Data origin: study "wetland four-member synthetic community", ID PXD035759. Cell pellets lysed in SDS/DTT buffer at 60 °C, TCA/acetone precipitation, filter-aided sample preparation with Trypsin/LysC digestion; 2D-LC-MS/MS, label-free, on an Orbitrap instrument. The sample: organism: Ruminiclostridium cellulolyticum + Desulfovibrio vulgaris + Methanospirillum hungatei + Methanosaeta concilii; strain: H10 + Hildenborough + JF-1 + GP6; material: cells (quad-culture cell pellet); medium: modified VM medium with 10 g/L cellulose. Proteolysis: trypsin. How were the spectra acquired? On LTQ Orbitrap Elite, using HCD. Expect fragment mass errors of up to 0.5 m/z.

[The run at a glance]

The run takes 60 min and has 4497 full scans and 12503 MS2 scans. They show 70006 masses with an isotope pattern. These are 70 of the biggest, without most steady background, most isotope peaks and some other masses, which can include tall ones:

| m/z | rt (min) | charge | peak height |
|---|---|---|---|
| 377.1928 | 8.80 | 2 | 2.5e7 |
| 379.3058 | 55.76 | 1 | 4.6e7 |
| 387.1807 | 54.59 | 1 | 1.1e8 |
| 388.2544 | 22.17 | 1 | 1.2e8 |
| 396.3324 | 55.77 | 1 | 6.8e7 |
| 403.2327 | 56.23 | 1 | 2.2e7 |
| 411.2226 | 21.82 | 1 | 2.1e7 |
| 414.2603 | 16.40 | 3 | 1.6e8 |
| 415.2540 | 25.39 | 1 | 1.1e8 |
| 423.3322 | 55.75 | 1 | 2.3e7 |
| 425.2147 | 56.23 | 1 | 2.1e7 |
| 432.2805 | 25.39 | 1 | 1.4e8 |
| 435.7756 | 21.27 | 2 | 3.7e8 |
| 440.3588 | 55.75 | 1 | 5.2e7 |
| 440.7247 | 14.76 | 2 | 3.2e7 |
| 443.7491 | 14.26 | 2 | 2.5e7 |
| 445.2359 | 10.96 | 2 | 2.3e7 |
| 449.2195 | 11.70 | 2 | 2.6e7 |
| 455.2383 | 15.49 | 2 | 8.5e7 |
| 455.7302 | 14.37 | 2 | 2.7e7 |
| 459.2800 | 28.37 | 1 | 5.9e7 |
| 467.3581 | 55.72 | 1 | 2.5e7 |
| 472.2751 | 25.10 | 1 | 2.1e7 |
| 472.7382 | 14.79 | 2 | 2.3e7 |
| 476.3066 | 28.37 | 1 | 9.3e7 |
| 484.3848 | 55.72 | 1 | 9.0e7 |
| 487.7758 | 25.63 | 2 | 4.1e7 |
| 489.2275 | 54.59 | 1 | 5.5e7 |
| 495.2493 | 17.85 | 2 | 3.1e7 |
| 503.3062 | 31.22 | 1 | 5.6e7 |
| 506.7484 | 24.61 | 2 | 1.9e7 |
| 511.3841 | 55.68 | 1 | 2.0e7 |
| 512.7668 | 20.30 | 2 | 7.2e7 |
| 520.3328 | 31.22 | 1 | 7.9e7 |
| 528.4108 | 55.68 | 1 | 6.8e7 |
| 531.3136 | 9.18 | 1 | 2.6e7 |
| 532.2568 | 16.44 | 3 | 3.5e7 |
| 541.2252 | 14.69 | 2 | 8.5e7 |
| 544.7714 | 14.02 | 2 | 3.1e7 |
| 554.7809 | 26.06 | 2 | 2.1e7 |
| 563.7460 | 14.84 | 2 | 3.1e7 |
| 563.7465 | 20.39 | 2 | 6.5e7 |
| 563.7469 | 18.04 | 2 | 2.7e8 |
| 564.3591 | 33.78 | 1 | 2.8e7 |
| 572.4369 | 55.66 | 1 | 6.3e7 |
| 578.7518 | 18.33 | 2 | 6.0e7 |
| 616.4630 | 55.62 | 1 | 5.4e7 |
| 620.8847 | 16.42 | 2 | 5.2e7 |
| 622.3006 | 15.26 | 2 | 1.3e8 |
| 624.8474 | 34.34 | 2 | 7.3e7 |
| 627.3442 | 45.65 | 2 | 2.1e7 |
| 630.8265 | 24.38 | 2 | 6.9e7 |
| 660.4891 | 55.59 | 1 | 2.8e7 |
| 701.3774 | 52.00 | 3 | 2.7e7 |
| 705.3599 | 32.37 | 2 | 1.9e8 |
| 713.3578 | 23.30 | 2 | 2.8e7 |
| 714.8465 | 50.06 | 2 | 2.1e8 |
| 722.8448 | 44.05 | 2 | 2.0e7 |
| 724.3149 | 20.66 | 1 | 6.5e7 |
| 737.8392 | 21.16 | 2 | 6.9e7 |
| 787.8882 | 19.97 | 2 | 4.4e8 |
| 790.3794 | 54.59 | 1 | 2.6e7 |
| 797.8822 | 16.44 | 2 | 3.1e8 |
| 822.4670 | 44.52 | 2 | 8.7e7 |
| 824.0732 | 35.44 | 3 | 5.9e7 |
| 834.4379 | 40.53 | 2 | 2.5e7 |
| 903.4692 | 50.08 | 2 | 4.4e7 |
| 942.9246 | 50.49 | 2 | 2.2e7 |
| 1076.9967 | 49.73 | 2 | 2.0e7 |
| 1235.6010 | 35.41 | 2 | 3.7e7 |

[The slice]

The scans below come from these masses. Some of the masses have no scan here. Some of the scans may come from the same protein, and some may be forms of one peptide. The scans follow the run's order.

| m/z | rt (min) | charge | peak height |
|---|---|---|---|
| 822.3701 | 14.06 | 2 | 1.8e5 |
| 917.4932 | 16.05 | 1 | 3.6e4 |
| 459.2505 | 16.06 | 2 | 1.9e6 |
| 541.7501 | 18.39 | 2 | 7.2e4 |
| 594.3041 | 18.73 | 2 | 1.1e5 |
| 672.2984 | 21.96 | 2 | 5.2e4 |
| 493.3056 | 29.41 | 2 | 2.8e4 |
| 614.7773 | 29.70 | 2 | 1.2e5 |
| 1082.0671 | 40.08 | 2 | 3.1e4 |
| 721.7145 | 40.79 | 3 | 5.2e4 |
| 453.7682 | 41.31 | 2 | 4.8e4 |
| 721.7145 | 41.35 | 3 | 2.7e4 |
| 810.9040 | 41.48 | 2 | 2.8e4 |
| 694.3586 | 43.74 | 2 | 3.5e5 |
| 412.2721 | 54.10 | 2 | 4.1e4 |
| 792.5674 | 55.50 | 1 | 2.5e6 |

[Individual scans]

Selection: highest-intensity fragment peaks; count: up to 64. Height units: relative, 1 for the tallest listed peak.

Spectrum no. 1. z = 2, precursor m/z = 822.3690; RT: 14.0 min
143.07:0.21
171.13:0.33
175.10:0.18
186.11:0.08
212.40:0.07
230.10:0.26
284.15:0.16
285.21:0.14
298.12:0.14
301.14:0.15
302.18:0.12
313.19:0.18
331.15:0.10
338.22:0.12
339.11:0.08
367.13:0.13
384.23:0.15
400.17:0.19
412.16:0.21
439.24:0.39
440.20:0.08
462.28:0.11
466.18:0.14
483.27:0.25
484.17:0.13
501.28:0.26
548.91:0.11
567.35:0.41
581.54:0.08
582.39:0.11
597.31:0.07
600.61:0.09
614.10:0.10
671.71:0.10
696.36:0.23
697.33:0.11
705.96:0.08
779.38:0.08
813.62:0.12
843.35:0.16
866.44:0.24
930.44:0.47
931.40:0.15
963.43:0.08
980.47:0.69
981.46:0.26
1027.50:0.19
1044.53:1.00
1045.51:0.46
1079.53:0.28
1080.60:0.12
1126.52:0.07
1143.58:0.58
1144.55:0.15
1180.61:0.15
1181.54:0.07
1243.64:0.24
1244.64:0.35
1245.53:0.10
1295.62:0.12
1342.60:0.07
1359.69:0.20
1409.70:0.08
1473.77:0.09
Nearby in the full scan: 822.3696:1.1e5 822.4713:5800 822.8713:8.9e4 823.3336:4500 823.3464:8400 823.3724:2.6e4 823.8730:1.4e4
Identified fragments:
  143.07 a2
  171.13 b2
  175.10 y1
  285.21 b3
  338.22 y2
  400.17 b4
  439.24 y3
  440.20 y3 M+1
  483.27 b5-H2O
  501.28 b5
  567.35 y4
  582.39 b6-H2O
  696.36 y5
  813.62 prec-H2O^2+
  843.35 y6
  930.44 y7
  1027.50 y8-NH3
  1044.53 y8
  1045.51 y8 M+1
  1126.52 y9-NH3
  1143.58 y9
  1144.55 y9 M+1
  1244.64 y10
  1245.53 y10 M+1
  1342.60 y11-NH3
  1359.69 y11
  1473.77 y12
Best candidate: VANDTVNSM[Oxidation]EQTYR [0.99]

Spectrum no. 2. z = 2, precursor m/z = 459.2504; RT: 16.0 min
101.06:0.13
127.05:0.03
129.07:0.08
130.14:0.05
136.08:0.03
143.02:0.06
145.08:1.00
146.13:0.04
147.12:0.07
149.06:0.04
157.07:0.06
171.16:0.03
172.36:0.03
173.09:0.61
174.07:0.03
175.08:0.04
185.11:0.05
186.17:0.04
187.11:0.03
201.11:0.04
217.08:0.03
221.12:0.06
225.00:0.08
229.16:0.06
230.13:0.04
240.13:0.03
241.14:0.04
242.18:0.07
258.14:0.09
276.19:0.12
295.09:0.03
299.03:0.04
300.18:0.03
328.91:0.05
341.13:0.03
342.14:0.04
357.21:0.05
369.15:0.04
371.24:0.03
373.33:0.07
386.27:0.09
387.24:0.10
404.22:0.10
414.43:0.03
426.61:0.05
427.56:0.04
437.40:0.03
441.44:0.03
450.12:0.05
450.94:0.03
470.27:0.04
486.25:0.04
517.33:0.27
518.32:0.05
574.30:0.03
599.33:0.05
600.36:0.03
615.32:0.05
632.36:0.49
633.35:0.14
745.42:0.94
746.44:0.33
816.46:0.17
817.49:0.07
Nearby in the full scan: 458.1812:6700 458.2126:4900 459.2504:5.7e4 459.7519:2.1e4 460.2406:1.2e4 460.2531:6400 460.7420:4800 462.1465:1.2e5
Identified fragments:
  129.07 y1-H2O
  145.08 a2
  147.12 y1
  173.09 b2
  258.14 a3 or y2-H2O
  276.19 y2
  386.27 y3-H2O
  387.24 y3-NH3
  404.22 y3
  517.33 y4
  518.32 y4 M+1
  615.32 y5-NH3
  632.36 y5
  633.35 y5 M+1
  745.42 y6
  746.44 y6 M+1
  816.46 y7
  817.49 y7 M+1
Best candidate: TALDLQEK [0.99]

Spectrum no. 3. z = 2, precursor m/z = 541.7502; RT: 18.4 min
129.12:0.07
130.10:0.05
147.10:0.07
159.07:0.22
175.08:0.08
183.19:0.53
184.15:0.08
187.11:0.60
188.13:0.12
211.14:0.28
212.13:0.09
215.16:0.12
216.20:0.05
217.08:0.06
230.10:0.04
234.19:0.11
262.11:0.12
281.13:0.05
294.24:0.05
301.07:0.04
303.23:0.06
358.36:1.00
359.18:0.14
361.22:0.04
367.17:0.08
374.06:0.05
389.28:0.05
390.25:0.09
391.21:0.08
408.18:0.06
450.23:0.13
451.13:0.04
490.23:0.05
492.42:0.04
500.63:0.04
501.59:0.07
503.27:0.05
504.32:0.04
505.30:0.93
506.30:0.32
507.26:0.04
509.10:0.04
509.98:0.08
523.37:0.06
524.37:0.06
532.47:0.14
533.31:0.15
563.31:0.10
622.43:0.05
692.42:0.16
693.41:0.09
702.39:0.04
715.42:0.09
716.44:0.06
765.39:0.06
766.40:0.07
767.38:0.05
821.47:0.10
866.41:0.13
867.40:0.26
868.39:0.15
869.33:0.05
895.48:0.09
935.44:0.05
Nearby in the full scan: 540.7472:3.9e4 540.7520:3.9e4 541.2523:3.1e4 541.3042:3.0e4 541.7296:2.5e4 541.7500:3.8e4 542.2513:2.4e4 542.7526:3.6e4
Identified fragments:
  175.08 y1
  234.19 a2
  262.11 b2
  303.23 y2
  374.06 b3-NH3
  450.23 y3
  451.13 y3 M+1
  563.31 y4
  692.42 y5
  693.41 y5 M+1
  821.47 y6
  935.44 y7
Best candidate: M[Oxidation]NEEIFQR [0.90]

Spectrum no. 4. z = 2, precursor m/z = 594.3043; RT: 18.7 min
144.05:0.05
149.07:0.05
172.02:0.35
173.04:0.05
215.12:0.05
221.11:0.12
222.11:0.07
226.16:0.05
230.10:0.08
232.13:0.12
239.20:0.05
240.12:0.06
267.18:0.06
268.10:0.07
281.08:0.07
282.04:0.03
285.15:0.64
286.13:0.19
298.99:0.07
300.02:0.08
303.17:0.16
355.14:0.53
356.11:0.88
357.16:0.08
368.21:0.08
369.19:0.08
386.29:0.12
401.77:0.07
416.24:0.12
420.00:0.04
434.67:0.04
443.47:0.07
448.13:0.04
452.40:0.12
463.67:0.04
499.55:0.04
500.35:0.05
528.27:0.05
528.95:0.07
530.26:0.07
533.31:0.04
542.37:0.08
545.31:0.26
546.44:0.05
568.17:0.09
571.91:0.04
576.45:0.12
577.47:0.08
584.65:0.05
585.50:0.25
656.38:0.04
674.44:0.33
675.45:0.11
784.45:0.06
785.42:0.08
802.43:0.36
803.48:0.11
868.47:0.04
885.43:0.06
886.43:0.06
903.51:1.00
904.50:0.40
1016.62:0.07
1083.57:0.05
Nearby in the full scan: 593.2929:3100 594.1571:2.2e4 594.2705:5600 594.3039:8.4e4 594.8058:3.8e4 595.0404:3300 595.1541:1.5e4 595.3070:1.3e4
Identified fragments:
  144.05 a2
  172.02 b2
  215.12 y2-NH3
  232.13 y2
  267.18 b3-H2O
  268.10 b3-NH3
  285.15 b3
  303.17 y3
  368.21 b4-H2O
  369.19 b4-NH3
  386.29 b4
  401.77 y7^2+
  416.24 y4
  452.40 y8^2+
  545.31 y5
  546.44 y5 M+1
  585.50 prec-H2O^2+
  656.38 y6-H2O
  674.44 y6
  675.45 y6 M+1
  784.45 y7-H2O
  785.42 y7-NH3
  802.43 y7
  803.48 y7 M+1
  868.47 b8-NH3
  903.51 y8
  904.50 y8 M+1
  1016.62 y9
Best candidate: NGLTQEELAGR [0.99]

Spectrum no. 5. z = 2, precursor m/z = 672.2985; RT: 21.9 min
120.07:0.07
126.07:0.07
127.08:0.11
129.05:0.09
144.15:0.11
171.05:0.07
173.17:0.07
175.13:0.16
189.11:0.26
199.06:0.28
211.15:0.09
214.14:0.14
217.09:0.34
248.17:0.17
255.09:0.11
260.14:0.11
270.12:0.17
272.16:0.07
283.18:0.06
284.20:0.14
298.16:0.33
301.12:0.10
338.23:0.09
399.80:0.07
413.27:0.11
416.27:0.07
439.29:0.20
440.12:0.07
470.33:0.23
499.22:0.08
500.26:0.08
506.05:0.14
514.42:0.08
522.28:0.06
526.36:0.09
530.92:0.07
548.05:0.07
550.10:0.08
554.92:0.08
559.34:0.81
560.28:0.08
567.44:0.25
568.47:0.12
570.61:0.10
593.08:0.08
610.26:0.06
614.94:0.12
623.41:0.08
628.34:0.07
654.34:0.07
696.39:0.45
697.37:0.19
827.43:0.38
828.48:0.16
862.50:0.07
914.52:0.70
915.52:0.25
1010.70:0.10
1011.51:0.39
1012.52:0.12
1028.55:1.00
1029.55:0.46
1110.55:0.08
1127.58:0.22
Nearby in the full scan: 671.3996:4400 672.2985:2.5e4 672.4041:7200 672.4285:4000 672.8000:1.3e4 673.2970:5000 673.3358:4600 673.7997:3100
Relative to scan 1, this peptide measures about 300.14 Da lighter. The peaks in common include that scan's y1, y2, y3, y4 and y5.
Identified fragments:
  175.13 y1
  189.11 a2
  199.06 b2-H2O
  217.09 b2
  298.16 b3-H2O
  338.23 y2
  413.27 b4-NH3
  439.29 y3
  440.12 y3 M+1
  499.22 b5-H2O
  500.26 b5-NH3
  567.44 y4
  568.47 y4 M+1
  614.94 y10^2+
  696.39 y5
  697.37 y5 M+1
  827.43 y6
  828.48 y6 M+1
  914.52 y7
  915.52 y7 M+1
  1011.51 y8-NH3
  1012.52 y8-NH3 M+1
  1028.55 y8
  1029.55 y8 M+1
  1110.55 y9-NH3
  1127.58 y9
Best candidate: DTVNSMEQTYR [0.99]

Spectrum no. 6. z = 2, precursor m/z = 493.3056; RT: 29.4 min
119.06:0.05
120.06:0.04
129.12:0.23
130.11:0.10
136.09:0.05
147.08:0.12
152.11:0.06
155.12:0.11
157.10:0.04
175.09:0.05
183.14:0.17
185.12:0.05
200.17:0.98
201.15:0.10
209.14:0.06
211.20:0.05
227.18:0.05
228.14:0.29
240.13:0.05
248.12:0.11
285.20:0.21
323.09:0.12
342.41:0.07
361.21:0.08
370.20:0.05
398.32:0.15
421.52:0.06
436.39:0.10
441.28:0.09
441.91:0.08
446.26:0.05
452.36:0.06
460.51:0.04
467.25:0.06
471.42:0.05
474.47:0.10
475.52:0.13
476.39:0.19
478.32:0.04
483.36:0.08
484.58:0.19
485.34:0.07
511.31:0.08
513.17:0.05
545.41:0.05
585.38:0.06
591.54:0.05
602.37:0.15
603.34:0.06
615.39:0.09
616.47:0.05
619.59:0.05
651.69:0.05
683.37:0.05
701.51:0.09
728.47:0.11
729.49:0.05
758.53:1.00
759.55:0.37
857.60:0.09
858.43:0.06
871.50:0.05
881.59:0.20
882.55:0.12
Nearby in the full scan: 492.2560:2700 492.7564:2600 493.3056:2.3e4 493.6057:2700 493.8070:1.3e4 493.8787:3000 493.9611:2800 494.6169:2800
Identified fragments:
  129.12 y1-H2O
  147.08 y1
  200.17 a2
  211.20 b2-NH3
  228.14 b2
  248.12 y2
  285.20 b3
  361.21 y3
  436.39 y8^2+
  474.47 y4
  484.58 prec-H2O^2+
  585.38 y5-NH3
  602.37 y5
  603.34 y5 M+1
  683.37 y6-H2O
  701.51 y6
  758.53 y7
  759.55 y7 M+1
  871.50 y8
Best candidate: NLGVQLITK [0.99]

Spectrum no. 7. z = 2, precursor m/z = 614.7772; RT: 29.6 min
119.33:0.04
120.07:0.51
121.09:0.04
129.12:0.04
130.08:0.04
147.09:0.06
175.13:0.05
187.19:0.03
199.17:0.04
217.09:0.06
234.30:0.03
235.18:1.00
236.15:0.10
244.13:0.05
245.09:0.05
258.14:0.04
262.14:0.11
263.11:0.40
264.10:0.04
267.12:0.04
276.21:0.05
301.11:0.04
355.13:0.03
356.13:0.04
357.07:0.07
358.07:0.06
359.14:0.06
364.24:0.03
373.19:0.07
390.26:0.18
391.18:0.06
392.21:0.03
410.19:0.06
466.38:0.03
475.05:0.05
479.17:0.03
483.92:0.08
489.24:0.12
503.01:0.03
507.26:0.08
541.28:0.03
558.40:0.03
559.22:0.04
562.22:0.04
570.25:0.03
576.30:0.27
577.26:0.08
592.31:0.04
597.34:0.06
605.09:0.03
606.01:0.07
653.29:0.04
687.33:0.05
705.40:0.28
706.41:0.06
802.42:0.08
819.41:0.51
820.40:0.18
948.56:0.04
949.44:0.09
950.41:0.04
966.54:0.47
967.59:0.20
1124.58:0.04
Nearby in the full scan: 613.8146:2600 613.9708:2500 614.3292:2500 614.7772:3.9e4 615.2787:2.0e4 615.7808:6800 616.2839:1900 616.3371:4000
Identified fragments:
  120.07 imm(F)
  129.12 y1-H2O
  147.09 y1
  235.18 a2
  258.14 y2-H2O
  263.11 b2
  276.21 y2
  373.19 y3-NH3
  390.26 y3
  391.18 y3 M+1
  410.19 b3
  489.24 y4
  507.26 b4-NH3
  558.40 y5-H2O
  559.22 y5-NH3
  576.30 y5
  577.26 y5 M+1
  653.29 b5
  687.33 y6-H2O
  705.40 y6
  706.41 y6 M+1
  802.42 y7-NH3
  819.41 y7
  820.40 y7 M+1
  949.44 y8-NH3
  950.41 y8-NH3 M+1
  966.54 y8
  967.59 y8 M+1
Best candidate: DFFNESVNEK [0.99]

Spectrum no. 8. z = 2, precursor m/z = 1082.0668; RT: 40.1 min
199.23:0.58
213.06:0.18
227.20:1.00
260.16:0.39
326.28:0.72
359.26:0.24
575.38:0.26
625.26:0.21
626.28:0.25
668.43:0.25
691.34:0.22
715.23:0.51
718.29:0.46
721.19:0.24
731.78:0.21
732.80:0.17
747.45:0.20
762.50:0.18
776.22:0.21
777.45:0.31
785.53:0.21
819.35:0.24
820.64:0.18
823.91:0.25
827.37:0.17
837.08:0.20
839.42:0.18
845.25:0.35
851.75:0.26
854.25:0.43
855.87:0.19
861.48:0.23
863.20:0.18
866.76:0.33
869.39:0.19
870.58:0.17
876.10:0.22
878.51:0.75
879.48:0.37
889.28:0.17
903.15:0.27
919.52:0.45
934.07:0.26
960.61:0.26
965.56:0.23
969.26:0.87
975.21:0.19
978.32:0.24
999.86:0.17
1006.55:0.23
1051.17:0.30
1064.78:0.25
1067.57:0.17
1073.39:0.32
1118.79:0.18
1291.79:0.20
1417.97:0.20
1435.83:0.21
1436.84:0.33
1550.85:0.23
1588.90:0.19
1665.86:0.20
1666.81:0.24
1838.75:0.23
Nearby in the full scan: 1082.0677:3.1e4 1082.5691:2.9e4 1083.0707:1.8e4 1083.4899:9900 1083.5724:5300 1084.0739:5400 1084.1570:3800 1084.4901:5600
Identified fragments:
  199.23 a2
  227.20 b2
  260.16 y2
  326.28 b3
  359.26 y3
  575.38 y5
  718.29 y14^2+
  776.22 y15^2+
  785.53 b8
  861.48 y8-NH3
  878.51 y8
  879.48 y8 M+1
  903.15 b18^2+
  919.52 y18^2+
  969.26 y19^2+
  1006.55 y9
  1073.39 prec-H2O^2+
  1291.79 y12
  1435.83 y14
  1550.85 y15
  1588.90 b16
  1665.86 y16
  1666.81 y16 M+1
Best candidate: LIVATDDGSNGNKGFVTDVLK [0.99]

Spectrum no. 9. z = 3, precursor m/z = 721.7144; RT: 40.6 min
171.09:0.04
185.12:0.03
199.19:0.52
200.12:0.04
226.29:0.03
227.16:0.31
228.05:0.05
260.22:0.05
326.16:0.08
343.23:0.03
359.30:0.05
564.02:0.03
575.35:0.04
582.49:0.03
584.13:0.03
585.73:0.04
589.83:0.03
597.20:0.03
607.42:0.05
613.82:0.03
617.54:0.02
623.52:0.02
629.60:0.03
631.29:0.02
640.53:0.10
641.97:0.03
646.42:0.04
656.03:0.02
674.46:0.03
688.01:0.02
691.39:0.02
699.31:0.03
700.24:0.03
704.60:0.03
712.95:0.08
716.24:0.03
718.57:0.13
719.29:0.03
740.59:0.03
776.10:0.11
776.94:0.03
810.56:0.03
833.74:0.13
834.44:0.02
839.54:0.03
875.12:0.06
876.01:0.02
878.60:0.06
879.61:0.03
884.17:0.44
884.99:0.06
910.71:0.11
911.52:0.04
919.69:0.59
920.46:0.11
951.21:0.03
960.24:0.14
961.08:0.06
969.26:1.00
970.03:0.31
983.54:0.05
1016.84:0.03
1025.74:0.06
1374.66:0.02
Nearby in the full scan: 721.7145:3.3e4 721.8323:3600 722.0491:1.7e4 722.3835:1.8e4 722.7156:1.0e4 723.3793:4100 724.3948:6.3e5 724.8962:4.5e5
Same neutral mass as scan 8, at another charge. Recurring here: that scan's y2, y3, y5, y8, y14^2+, y15^2+, y18^2+ and y19^2+.
Identified fragments:
  199.19 a2
  227.16 b2
  260.22 y2
  326.16 b3
  359.30 y3
  575.35 y5
  640.53 y19-H2O^3+
  674.46 y6
  718.57 y14^2+
  776.10 y15^2+
  833.74 y16^2+
  878.60 y8
  879.61 y8 M+1
  884.17 y17^2+
  910.71 y18-H2O^2+
  919.69 y18^2+
  960.24 y19-H2O^2+
  969.26 y19^2+
  1025.74 y20^2+
Best candidate: LIVATDDGSNGNKGFVTDVLK [0.99]

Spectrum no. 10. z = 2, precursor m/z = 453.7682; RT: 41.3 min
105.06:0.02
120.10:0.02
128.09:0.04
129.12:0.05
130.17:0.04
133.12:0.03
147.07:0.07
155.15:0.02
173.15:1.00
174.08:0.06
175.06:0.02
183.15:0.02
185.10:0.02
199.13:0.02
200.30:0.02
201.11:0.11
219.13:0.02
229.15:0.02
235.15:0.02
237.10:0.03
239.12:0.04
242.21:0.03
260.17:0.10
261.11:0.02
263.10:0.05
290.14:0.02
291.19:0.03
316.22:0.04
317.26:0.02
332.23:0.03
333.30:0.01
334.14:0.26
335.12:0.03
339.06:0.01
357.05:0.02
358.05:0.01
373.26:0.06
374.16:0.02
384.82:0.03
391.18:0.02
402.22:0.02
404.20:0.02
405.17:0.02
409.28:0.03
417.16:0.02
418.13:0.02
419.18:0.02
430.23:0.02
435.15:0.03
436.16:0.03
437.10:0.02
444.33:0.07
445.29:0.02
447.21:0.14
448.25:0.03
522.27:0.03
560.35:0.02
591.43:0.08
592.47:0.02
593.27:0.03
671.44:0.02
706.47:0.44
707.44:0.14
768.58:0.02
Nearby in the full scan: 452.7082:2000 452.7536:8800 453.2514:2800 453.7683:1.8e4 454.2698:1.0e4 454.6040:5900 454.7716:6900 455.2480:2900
Identified fragments:
  129.12 y1-H2O
  147.07 y1
  173.15 a2
  201.11 b2
  242.21 y2-H2O
  260.17 y2
  316.22 b3
  373.26 y3
  374.16 y3 M+1
  444.33 y4
  591.43 y5
  592.47 y5 M+1
  706.47 y6
  707.44 y6 M+1
Best candidate: SIDFALLK [0.99]

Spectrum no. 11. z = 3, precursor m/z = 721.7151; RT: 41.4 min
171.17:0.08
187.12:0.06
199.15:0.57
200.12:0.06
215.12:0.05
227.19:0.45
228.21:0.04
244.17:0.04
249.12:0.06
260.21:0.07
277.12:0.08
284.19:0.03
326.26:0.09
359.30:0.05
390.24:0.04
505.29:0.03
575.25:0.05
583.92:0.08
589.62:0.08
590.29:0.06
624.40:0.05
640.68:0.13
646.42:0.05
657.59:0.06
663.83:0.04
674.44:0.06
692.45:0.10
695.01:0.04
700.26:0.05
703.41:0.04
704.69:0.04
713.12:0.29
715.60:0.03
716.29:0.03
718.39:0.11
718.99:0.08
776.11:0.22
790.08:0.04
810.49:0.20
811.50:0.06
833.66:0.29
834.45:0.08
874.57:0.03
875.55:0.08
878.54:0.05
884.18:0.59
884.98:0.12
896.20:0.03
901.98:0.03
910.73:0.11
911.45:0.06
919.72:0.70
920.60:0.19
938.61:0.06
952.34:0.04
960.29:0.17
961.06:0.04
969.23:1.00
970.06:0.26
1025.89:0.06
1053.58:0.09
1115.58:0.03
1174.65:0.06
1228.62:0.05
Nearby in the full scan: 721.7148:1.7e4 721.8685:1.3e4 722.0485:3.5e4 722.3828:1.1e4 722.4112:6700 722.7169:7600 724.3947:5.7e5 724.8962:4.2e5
The same precursor as scan 9. Recurring here: scan 9's y6, y8, y14^2+, y15^2+, y16^2+, y17^2+, y18^2+ and y19^2+.
Identified fragments:
  199.15 a2
  227.19 b2
  260.21 y2
  326.26 b3
  359.30 y3
  575.25 y5
  640.68 y19-H2O^3+ or y19-NH3^3+
  674.44 y6
  718.39 y14^2+
  776.11 y15^2+
  833.66 y16^2+
  878.54 y8
  884.18 y17^2+
  910.73 y18-H2O^2+
  919.72 y18^2+
  960.29 y19-H2O^2+ or y19-NH3^2+
  969.23 y19^2+
Best candidate: LIVATDDGSNGNKGFVTDVLK [0.99]

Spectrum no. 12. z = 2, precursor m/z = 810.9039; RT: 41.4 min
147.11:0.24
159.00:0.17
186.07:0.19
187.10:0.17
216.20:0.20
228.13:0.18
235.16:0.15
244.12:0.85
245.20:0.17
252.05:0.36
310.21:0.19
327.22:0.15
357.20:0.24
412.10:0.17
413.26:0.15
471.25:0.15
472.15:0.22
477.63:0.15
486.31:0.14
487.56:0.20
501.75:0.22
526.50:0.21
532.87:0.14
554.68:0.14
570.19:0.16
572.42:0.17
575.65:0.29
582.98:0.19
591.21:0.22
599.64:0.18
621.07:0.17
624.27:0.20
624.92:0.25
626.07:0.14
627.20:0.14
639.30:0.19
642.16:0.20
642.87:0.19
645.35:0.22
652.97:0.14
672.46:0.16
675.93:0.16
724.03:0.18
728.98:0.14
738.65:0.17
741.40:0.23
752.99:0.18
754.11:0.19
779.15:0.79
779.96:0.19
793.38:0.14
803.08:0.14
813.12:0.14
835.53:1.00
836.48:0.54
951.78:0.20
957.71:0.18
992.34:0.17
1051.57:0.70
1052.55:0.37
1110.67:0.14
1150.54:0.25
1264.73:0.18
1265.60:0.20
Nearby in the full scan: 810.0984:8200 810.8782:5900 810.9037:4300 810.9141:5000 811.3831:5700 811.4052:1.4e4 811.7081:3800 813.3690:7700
Identified fragments:
  147.11 y1
  159.00 imm(W)
  216.20 a2
  244.12 b2
  310.21 y2
  357.20 b3
  471.25 b4
  526.50 y10^2+
  570.19 b5
  624.27 y6
  835.53 y8
  836.48 y8 M+1
  1051.57 y10
  1052.55 y10 M+1
  1150.54 y11
  1264.73 y12
Best candidate: GWINVTDPNGSGLYK [0.99]

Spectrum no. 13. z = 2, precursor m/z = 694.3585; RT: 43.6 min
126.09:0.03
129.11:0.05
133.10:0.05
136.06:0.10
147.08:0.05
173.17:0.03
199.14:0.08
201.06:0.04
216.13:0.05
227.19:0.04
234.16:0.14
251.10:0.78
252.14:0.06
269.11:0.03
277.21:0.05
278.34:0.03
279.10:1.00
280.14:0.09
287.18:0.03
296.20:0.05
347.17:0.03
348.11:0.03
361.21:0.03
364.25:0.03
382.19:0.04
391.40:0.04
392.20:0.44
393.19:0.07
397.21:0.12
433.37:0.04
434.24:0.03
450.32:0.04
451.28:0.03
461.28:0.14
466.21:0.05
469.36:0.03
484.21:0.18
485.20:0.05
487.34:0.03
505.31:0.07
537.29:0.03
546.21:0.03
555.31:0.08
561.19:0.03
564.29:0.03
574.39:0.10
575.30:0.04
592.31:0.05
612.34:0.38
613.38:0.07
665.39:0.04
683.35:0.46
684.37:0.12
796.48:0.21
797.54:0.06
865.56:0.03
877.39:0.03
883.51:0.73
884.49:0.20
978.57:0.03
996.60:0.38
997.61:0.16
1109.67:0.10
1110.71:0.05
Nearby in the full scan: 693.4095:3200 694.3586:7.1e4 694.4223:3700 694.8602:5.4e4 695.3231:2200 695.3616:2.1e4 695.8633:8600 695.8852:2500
Identified fragments:
  129.11 y1-H2O
  136.06 imm(Y)
  147.08 y1
  216.13 y2-H2O
  234.16 y2
  251.10 a2
  279.10 b2
  364.25 a3
  392.20 b3
  393.19 b3 M+1
  397.21 y3
  466.21 y4-H2O
  484.21 y4
  485.20 y4 M+1
  487.34 b4-H2O
  505.31 b4
  537.29 y5-H2O
  555.31 y5
  564.29 a5
  574.39 b5-H2O
  592.31 b5
  612.34 y6
  613.38 y6 M+1
  665.39 y7-H2O
  683.35 y7
  684.37 y7 M+1
  796.48 y8
  797.54 y8 M+1
  865.56 y9-H2O
  883.51 y9
  884.49 y9 M+1
  978.57 y10-H2O
  996.60 y10
  997.61 y10 M+1
  1109.67 y11
  1110.71 y11 M+1
Best candidate: DYLLSIAGASYSK [0.99]

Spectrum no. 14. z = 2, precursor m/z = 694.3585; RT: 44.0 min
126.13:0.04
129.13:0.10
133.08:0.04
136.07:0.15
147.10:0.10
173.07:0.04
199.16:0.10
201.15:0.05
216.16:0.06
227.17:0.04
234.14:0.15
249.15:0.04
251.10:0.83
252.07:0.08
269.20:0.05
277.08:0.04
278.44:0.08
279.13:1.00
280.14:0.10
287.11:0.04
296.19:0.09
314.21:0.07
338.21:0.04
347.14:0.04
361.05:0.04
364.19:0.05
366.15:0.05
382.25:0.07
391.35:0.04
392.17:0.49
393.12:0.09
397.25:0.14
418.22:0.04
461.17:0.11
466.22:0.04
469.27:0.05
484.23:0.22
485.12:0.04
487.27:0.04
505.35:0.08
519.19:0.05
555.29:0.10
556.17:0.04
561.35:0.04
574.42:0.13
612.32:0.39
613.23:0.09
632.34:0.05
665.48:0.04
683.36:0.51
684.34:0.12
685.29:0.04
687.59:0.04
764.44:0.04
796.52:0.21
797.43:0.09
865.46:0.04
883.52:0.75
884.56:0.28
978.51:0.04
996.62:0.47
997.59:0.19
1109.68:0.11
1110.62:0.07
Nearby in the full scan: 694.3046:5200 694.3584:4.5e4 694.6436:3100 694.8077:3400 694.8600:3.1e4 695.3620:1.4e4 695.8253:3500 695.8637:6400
Same precursor as scan 13 and at about the same time. Shared peaks include scan 13's y4, y5, y6, y7, y8, y9, y10 and y11.
Identified fragments:
  129.13 y1-H2O
  136.07 imm(Y)
  147.10 y1
  216.16 y2-H2O
  234.14 y2
  251.10 a2
  279.13 b2
  364.19 a3
  392.17 b3
  393.12 b3 M+1
  397.25 y3
  466.22 y4-H2O
  484.23 y4
  485.12 y4 M+1
  487.27 b4-H2O
  505.35 b4
  555.29 y5
  556.17 y5 M+1
  574.42 b5-H2O
  612.32 y6
  613.23 y6 M+1
  665.48 y7-H2O
  683.36 y7
  684.34 y7 M+1
  796.52 y8
  797.43 y8 M+1
  865.46 y9-H2O
  883.52 y9
  884.56 y9 M+1
  978.51 y10-H2O
  996.62 y10
  997.59 y10 M+1
  1109.68 y11
  1110.62 y11 M+1
Best candidate: DYLLSIAGASYSK [0.99]

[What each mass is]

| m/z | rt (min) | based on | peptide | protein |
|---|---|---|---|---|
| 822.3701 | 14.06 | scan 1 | VANDTVNSM[Oxidation]EQTYR | Glycoside hydrolase family 18 (B8I276) |
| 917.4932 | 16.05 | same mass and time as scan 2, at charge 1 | TALDLQEK | Glycoside hydrolase family 18 (B8I276) |
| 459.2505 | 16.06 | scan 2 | TALDLQEK | Glycoside hydrolase family 18 (B8I276) |
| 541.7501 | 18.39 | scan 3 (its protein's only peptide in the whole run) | M[Oxidation]NEEIFQR | Carrier domain-containing protein (B8I5G4) (rests on one peptide) |
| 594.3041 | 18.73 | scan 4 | NGLTQEELAGR | Transcriptional regulator, XRE family (B8I8M7) |
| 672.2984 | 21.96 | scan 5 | DTVNSMEQTYR | Glycoside hydrolase family 18 (B8I276) |
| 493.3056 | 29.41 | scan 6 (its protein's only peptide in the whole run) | NLGVQLITK | Zinc-finger domain-containing protein (B8I6W9) (rests on one peptide) |
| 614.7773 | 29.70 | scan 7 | DFFNESVNEK | Transcriptional regulator, XRE family (B8I8M7) |
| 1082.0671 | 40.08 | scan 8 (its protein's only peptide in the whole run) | LIVATDDGSNGNKGFVTDVLK | Oxidoreductase FAD/NAD(P)-binding domain protein (B8I6A9) (rests on one peptide) |
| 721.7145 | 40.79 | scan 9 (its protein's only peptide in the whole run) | LIVATDDGSNGNKGFVTDVLK | Oxidoreductase FAD/NAD(P)-binding domain protein (B8I6A9) (rests on one peptide) |
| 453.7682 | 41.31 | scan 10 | SIDFALLK | Glycoside hydrolase family 18 (B8I276) |
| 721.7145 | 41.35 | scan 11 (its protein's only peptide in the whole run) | LIVATDDGSNGNKGFVTDVLK | Oxidoreductase FAD/NAD(P)-binding domain protein (B8I6A9) (rests on one peptide) |
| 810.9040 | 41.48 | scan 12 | GWINVTDPNGSGLYK | Glycoside hydrolase family 18 (B8I276) |
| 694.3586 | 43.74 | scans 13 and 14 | DYLLSIAGASYSK | Glycoside hydrolase family 18 (B8I276) |
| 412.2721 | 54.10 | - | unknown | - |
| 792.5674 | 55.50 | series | likely a PEG-type polymer or detergent, one of a series 44.026 Da apart in neutral mass | - |

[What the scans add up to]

- Scans 1, 2, 5, 10, 12, 13 and 14: 6 peptides of Glycoside hydrolase family 18 (Ccel_1550, B8I276). These scans cover residues 24-37, 194-201, 206-218, 292-306 and 428-435 of its 482 residues.
- Scans 4 and 7: 2 peptides of Transcriptional regulator, XRE family (Ccel_0888, B8I8M7). These scans cover residues 14-24 and 60-69 of its 179 residues.